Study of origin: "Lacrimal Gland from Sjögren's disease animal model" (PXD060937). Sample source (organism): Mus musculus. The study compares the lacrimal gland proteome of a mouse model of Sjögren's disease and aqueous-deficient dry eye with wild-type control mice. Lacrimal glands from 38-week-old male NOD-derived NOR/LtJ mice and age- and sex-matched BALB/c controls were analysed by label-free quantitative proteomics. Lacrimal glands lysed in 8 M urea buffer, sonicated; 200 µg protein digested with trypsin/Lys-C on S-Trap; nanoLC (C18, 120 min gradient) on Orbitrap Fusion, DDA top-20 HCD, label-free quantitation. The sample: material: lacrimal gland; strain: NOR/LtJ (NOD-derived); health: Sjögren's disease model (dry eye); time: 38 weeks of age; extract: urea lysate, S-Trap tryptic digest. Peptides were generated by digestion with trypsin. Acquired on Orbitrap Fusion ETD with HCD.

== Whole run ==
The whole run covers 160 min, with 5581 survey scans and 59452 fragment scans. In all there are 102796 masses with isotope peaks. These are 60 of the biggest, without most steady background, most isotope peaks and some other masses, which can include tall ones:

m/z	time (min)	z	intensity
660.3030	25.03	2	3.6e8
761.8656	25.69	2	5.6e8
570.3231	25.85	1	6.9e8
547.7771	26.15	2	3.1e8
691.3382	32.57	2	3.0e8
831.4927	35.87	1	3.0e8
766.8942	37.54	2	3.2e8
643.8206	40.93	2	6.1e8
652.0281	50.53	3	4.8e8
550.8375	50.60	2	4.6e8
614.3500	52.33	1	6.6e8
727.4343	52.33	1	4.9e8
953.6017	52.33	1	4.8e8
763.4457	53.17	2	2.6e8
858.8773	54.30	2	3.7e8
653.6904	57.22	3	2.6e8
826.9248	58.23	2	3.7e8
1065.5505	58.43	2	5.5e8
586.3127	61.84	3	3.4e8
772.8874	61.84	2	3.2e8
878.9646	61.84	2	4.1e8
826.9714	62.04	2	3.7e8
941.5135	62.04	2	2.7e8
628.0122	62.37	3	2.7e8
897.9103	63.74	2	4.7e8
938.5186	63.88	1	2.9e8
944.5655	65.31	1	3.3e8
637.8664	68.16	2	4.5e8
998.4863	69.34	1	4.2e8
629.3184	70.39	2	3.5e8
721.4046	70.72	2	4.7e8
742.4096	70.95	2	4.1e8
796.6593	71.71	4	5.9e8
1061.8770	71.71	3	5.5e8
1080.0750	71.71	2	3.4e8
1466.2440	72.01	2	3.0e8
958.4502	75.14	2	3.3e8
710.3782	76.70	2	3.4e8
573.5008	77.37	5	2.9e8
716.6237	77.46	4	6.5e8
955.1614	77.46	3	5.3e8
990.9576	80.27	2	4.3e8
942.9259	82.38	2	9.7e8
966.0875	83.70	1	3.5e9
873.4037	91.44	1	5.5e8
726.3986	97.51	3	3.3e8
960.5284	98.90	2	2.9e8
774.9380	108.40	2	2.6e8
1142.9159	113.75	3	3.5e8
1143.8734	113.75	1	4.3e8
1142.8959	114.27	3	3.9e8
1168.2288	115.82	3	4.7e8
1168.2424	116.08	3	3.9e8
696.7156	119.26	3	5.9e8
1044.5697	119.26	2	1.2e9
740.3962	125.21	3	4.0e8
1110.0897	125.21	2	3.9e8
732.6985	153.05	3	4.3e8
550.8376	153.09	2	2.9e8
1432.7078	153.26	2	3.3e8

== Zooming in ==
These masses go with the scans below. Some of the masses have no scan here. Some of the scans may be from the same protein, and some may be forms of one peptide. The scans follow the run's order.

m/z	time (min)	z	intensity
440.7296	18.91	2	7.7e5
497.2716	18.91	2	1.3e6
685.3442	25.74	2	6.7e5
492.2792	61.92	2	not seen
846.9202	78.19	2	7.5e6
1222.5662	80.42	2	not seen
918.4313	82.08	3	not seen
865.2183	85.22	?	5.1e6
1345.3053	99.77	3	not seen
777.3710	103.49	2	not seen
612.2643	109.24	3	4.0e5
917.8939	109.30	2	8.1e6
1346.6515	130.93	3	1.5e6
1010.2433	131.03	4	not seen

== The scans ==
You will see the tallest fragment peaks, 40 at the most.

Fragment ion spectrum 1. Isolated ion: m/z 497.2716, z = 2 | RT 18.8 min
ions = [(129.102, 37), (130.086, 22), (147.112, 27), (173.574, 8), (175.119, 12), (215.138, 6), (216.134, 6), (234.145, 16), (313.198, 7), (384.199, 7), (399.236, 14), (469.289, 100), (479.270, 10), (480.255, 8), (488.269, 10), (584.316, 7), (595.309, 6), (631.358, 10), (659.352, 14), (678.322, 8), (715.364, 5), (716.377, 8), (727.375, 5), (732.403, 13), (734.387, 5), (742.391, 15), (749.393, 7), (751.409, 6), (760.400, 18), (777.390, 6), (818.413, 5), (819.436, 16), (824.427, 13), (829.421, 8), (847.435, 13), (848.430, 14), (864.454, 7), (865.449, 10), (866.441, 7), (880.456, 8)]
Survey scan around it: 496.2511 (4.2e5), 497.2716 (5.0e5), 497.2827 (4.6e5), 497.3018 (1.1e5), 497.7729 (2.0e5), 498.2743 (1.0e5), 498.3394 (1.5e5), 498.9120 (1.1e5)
Ions assigned: [(147.11, "y1"), (234.15, "y2"), (595.31, "y5"), (751.41, "y6"), (880.46, "y7"), (399.24, "b3"), (659.35, "b5"), (760.40, "b6"), (847.44, "b7"), (129.10, "y1-H2O"), (130.09, "y1-NH3"), (216.13, "y2-H2O"), (734.39, "y6-NH3"), (742.39, "b6-H2O"), (829.42, "b7-H2O"), (215.14, "a2"), (631.36, "a5"), (732.40, "a6"), (819.44, "a7"), (488.27, "prec-H2O 2+"), (848.43, "b7 isotope")]
ID: LERPYTSK, 99%
From: N-acetylneuraminate-9-phosphate synthase (Nans, Q99J77)

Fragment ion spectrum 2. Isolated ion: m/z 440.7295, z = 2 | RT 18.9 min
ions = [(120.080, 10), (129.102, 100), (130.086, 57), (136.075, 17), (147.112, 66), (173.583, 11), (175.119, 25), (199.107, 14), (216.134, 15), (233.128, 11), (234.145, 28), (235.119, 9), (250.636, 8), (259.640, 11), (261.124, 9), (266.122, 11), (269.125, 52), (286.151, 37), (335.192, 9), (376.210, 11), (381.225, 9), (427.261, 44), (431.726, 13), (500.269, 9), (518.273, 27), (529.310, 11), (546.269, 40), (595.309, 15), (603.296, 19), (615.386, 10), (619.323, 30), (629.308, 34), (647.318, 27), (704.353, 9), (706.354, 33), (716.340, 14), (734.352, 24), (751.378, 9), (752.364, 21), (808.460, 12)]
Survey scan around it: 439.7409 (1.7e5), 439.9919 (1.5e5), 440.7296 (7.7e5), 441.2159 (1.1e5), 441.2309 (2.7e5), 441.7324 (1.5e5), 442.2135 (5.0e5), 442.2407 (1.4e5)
Against scan 1, the neutral mass is about 113.08 Da lighter. The two peak together, so the shorter may have broken off the longer in the ion source. Shared peaks include that scan's y1, y2 and y5. Shifted by that mass: scan 1's b3 to 286.15 (b2 here), b5 to 546.27 (b4 here), b6 to 647.32 (b5 here), b7 to 734.35 (b6 here).
Ions assigned: [(147.11, "y1"), (234.15, "y2"), (335.19, "y3"), (595.31, "y5"), (376.21, "y6 2+"), (286.15, "b2"), (546.27, "b4"), (647.32, "b5"), (734.35, "b6"), (129.10, "y1-H2O"), (130.09, "y1-NH3"), (216.13, "y2-H2O"), (269.13, "b2-NH3"), (629.31, "b5-H2O"), (716.34, "b6-H2O"), (518.27, "a4"), (619.32, "a5"), (706.35, "a6"), (431.73, "prec-H2O 2+"), (233.13, "internal PY-CO"), (261.12, "internal PY"), (136.08, "immonium Y")]
ID: ERPYTSK, 98%
From: N-acetylneuraminate-9-phosphate synthase (Nans, Q99J77)

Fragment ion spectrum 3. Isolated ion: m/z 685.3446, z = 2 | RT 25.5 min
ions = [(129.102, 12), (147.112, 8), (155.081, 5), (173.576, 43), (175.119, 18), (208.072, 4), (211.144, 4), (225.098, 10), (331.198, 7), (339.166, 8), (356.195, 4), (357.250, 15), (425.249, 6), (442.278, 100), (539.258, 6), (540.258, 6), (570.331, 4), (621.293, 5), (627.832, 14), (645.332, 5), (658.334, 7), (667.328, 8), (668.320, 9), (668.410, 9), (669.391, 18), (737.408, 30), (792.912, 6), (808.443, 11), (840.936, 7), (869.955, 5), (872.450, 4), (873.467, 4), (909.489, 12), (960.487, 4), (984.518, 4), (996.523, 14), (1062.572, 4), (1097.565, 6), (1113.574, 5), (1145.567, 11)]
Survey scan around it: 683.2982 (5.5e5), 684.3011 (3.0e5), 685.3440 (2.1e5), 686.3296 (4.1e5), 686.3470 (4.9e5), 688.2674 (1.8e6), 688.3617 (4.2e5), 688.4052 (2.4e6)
Ions assigned: [(175.12, "y1"), (737.41, "y6"), (808.44, "y7"), (909.49, "y8"), (996.52, "y9"), (1097.57, "y10")]
ID: GTNTSTAPNHTLR, 99%
From: E3 SUMO-protein ligase RanBP2 (Ranbp2, Q9ERU9)

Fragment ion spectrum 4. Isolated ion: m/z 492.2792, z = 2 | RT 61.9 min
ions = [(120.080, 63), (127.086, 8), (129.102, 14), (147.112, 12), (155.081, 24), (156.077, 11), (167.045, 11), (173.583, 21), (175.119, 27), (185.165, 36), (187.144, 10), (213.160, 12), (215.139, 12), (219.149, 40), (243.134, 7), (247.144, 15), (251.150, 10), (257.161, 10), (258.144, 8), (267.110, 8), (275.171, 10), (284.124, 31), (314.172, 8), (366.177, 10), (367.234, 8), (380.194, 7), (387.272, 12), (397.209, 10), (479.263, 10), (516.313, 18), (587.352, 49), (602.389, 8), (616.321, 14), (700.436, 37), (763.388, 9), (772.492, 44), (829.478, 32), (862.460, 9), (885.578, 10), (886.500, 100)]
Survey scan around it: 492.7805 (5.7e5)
Ions assigned: [(175.12, "y1"), (387.27, "y3"), (516.31, "y4"), (587.35, "y5"), (700.44, "y6"), (829.48, "y7"), (886.50, "y8"), (155.08, "b2"), (284.12, "b3"), (397.21, "b4"), (257.16, "y2-NH3"), (127.09, "a2"), (185.17, "internal LV-CO"), (213.16, "internal LV"), (215.14, "internal EL-CO"), (243.13, "internal EL"), (314.17, "internal ELA")]
ID: PGELAELVR, 99%
From: N-acetylneuraminate-9-phosphate synthase (Nans, Q99J77)

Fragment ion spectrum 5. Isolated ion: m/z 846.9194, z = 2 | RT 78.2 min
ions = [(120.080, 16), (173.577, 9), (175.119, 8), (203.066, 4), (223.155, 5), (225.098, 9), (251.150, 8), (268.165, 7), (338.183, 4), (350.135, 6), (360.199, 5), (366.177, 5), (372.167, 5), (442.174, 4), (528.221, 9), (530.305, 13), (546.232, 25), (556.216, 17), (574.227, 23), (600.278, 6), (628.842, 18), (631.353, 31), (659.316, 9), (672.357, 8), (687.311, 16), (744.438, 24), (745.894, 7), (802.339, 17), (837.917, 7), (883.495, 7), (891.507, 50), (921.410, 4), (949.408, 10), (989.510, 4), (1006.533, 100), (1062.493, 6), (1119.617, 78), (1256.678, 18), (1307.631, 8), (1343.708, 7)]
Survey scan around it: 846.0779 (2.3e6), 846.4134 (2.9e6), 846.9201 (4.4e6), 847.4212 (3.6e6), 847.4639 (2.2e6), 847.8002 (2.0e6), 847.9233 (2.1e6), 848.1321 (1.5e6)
Ions assigned: [(175.12, "y1"), (360.20, "y3"), (530.31, "y5"), (631.35, "y6"), (744.44, "y7"), (891.51, "y8"), (1006.53, "y9"), (1119.62, "y10"), (1256.68, "y11"), (628.84, "y11 2+"), (1343.71, "y12"), (672.36, "y12 2+"), (745.89, "y13 2+"), (203.07, "b2"), (350.14, "b3"), (574.23, "b5"), (687.31, "b6"), (802.34, "b7"), (949.41, "b8"), (1062.49, "b9"), (989.51, "y9-NH3"), (556.22, "b5-H2O"), (546.23, "a5"), (659.32, "a6"), (921.41, "a8"), (837.92, "prec-H2O 2+"), (223.16, "internal HL-CO"), (225.10, "internal SH"), (251.15, "internal HL"), (338.18, "internal SHL"), (366.18, "internal HLD"), (372.17, "internal FSH"), (120.08, "immonium F")]
ID: SDFSHLDFITGLNAR, 99%
From: Lipase (Lipo1, F6WYC8)

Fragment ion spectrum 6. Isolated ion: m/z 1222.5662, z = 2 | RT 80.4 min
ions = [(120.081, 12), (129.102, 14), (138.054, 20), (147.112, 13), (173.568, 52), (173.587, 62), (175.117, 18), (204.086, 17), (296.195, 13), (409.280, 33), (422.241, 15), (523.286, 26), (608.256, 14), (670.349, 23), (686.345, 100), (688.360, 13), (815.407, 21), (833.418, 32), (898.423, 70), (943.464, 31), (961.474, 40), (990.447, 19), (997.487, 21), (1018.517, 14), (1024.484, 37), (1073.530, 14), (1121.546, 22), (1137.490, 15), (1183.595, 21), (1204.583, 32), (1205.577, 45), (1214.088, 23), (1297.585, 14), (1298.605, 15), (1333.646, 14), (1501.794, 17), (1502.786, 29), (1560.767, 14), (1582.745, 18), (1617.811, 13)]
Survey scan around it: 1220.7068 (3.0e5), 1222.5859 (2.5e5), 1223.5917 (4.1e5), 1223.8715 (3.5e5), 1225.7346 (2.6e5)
Ions assigned: [(175.12, "y1"), (686.35, "y6"), (898.42, "y8"), (997.49, "y9"), (1297.59, "y12"), (1582.75, "y15"), (120.08, "immonium F")]
ID: SFLGNDDIGN(deam)LDGQVPDPDDLAR, 75%; or SFLGN(deam)DDIGNLDGQVPDPDDLAR, 10%
From: E3 SUMO-protein ligase RanBP2 (Ranbp2, Q9ERU9), if the peptide is right

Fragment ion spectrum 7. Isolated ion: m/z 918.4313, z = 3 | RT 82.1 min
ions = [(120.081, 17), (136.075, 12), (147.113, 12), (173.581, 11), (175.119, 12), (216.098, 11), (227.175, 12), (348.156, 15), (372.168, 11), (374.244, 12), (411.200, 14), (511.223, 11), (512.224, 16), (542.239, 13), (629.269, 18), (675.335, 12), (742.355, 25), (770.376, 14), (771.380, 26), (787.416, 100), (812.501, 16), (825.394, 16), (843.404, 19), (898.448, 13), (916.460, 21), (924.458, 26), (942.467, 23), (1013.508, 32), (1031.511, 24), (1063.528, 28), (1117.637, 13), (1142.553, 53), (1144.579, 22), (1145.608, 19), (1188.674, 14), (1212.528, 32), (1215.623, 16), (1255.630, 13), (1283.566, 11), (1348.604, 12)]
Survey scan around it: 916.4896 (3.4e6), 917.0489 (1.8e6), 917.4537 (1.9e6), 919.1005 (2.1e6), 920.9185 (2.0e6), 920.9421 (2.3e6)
Ions assigned: [(147.11, "y1"), (787.42, "y7"), (916.46, "y8"), (1063.53, "y9"), (1212.53, "y10"), (1283.57, "y11"), (372.17, "b3"), (629.27, "b5"), (742.36, "b6"), (843.40, "b7"), (942.47, "b8"), (1013.51, "b9"), (1142.55, "b10"), (1255.63, "b11"), (771.38, "b14 2+"), (898.45, "y8-H2O"), (825.39, "b7-H2O"), (924.46, "b8-H2O"), (216.10, "internal TN"), (411.20, "internal PANQ"), (542.24, "internal PANQM"), (120.08, "immonium F"), (136.08, "immonium Y")]
ID: AYHEQLTVAEITNAC(mmts)FEPANQMVK, 99%
From: Tubulin alpha-1C chain (Tuba1c, P68373)

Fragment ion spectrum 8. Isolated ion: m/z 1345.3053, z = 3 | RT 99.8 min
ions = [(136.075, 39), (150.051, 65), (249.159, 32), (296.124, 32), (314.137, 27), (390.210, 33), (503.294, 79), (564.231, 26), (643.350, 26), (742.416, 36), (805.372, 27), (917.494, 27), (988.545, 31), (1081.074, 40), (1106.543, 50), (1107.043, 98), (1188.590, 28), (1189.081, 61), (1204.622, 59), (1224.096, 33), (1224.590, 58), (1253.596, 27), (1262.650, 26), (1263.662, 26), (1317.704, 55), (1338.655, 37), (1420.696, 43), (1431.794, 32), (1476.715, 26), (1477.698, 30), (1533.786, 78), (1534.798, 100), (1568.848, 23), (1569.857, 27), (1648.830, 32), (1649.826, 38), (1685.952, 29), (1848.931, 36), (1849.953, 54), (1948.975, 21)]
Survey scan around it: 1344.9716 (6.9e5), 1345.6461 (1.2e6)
Ions assigned: [(390.21, "y3"), (503.29, "y4"), (988.55, "y9"), (1204.62, "y11"), (1317.70, "y12"), (1189.08, "y21 2+"), (1224.59, "y22 2+"), (1338.66, "y24 2+"), (249.16, "a2"), (296.12, "internal PSE-H2O"), (314.14, "internal PSE"), (564.23, "internal PSESY"), (136.08, "immonium Y")]
ID: LYPSESYLQNYEVAYPDC(triox)SPVHLISEASLVDLNTR, 35%
From: Mitochondrial amidoxime reducing component 2 (Mtarc2, Q922Q1), if the peptide is right

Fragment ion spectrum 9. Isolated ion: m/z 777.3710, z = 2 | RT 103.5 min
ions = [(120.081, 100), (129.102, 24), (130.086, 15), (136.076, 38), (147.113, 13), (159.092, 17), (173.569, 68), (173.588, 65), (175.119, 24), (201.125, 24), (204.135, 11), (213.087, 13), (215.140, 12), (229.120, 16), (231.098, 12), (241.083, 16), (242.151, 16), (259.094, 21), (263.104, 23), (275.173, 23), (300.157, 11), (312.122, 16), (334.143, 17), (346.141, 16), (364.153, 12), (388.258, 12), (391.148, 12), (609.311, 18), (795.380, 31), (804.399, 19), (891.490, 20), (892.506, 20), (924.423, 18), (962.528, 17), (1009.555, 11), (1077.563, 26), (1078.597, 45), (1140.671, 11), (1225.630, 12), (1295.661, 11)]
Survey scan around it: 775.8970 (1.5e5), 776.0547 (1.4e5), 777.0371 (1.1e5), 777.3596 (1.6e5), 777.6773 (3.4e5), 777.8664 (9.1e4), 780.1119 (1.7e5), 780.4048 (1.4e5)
Ions assigned: [(147.11, "y1"), (204.14, "y2"), (275.17, "y3"), (388.26, "y4"), (891.49, "y8"), (962.53, "y9"), (1077.56, "y10"), (1295.66, "y12"), (259.09, "b2"), (129.10, "y1-H2O"), (130.09, "y1-NH3"), (241.08, "b2-H2O"), (312.12, "b3-H2O"), (231.10, "a2"), (242.15, "internal IAG"), (300.16, "internal DAI"), (334.14, "internal AFD"), (391.15, "internal IC(mmts)Q"), (120.08, "immonium F")]
ID: EEAFDAIC(mmts)QLIAGK, 99%
From: Tubulin polymerization-promoting protein family member 3 (Tppp3, Q9CRB6)

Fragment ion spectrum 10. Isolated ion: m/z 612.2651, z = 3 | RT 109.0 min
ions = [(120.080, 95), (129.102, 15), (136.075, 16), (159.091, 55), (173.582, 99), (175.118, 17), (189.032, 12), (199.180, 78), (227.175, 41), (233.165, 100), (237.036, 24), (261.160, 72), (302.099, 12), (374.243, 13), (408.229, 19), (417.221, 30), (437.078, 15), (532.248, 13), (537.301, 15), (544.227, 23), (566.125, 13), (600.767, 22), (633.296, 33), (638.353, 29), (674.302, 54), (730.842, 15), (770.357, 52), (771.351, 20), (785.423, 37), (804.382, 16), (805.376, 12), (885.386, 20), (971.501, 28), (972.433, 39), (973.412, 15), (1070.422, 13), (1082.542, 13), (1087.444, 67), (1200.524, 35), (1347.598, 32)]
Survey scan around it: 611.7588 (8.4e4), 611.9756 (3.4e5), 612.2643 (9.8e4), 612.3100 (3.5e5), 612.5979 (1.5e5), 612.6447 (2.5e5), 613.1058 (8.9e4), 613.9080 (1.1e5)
Ions assigned: [(537.30, "y4"), (638.35, "y5"), (785.42, "y6"), (971.50, "y7"), (437.08, "b4"), (566.13, "b5"), (129.10, "y1-H2O"), (1082.54, "y8-NH3"), (237.04, "a2"), (302.10, "internal GDE"), (120.08, "immonium F"), (136.08, "immonium Y"), (159.09, "immonium W")]
ID: DC(mmts)GDEVAQWFTNYLK, 90%
From: Mitochondrial amidoxime reducing component 2 (Mtarc2, Q922Q1)
Probably mixed in: ILFIFIDSDHTDNQR, 3+, precursor 611.98. Ions: y1 175.12, b2 227.18, b3 374.24, y3 417.22, y4 532.25, y5 633.30, y6 770.36, y7 885.39, y9 1087.44, y10 1200.52, y11 1347.60

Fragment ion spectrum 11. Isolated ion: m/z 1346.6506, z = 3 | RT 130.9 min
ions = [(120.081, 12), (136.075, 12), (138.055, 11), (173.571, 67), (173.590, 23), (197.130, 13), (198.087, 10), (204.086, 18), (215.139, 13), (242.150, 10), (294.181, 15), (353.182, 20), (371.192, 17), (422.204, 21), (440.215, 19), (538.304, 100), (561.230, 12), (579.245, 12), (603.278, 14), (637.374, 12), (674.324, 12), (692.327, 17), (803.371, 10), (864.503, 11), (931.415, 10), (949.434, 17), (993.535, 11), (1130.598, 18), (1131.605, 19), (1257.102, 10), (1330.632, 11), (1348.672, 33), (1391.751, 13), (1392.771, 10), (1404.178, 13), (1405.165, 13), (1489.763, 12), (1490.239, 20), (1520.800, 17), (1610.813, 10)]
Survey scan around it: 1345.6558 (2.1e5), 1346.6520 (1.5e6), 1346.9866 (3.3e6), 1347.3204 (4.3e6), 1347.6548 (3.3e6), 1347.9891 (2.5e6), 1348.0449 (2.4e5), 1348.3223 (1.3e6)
Ions assigned: [(294.18, "y2"), (538.30, "y4"), (637.37, "y5"), (864.50, "y7"), (993.54, "y8"), (1130.60, "y9"), (371.19, "b3"), (692.33, "b6"), (949.43, "b8"), (353.18, "b3-H2O"), (440.22, "b4-H2O"), (603.28, "b5-H2O"), (674.32, "b6-H2O"), (803.37, "b7-NH3"), (931.42, "b8-H2O"), (215.14, "a2"), (197.13, "internal VP"), (242.15, "internal LQ"), (120.08, "immonium F"), (136.08, "immonium Y"), (1131.61, "y9 isotope")]
ID: ELQSYAQEIGIFFTASGMDEMAVEFLHELNVPFFK, 90%
From: N-acetylneuraminate-9-phosphate synthase (Nans, Q99J77)

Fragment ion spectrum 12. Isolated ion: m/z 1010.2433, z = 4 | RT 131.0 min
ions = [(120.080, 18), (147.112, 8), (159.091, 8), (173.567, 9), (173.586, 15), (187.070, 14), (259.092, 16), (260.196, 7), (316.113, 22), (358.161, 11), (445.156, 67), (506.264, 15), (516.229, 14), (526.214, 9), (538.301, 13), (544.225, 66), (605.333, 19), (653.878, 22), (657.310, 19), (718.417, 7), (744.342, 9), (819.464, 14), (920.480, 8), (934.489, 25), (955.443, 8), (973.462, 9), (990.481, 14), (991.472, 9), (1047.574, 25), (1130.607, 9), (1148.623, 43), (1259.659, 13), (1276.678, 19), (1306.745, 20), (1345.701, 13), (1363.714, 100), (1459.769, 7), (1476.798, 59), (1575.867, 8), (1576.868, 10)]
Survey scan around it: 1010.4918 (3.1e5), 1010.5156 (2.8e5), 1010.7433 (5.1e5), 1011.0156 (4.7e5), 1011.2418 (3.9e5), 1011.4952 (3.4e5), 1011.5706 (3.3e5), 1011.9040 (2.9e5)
Ions assigned: [(147.11, "y1"), (538.30, "y4"), (1130.61, "y9"), (120.08, "immonium F")]
ID: ELQSYAQEIGIFFTASGMDEMAVEFLHELNVPFFK, 60%
From: N-acetylneuraminate-9-phosphate synthase (Nans, Q99J77), if the peptide is right
Probably mixed in: DAEEVISQTIDTIVDMIK, 2+, precursor 1010.51. Ions: b2 187.07, y2 260.20, b3 316.11, b4 445.16, y4 506.26, b5 544.23, y5 605.33, b6 657.31, y6 718.42, b7 744.34, y7 819.46, y8 934.49, y9 1047.57, y10 1148.62, y11 1276.68, y12 1363.71, y13 1476.80, y14 1575.87

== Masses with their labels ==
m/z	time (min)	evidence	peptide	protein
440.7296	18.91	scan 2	ERPYTSK	Nans
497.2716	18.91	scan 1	LERPYTSK	Nans
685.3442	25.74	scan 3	GTNTSTAPNHTLR	Ranbp2
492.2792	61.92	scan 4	PGELAELVR	Nans
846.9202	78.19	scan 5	SDFSHLDFITGLNAR	Lipo1
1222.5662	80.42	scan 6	SFLGNDDIGN(deam)LDGQVPDPDDLAR (uncertain)	Ranbp2, if the peptide is right
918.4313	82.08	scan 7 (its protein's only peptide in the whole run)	AYHEQLTVAEITNAC(mmts)FEPANQMVK	Tuba1c (rests on one peptide)
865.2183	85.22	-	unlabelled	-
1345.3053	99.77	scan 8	LYPSESYLQNYEVAYPDC(triox)SPVHLISEASLVDLNTR (only a guess)	Mtarc2, if the peptide is right
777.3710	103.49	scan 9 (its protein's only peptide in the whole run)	EEAFDAIC(mmts)QLIAGK	Tppp3 (rests on one peptide)
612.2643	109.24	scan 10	DC(mmts)GDEVAQWFTNYLK	Mtarc2
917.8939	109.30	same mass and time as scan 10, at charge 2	DC(mmts)GDEVAQWFTNYLK	Mtarc2
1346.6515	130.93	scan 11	ELQSYAQEIGIFFTASGMDEMAVEFLHELNVPFFK	Nans
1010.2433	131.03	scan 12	ELQSYAQEIGIFFTASGMDEMAVEFLHELNVPFFK (uncertain)	Nans, if the peptide is right

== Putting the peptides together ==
- Scans 1, 2, 4 and 11: 4 peptides of N-acetylneuraminate-9-phosphate synthase (Nans, Q99J77). These scans cover residues 67-74, 97-131 and 256-264 of its 359 residues. Scan 12 may belong here too.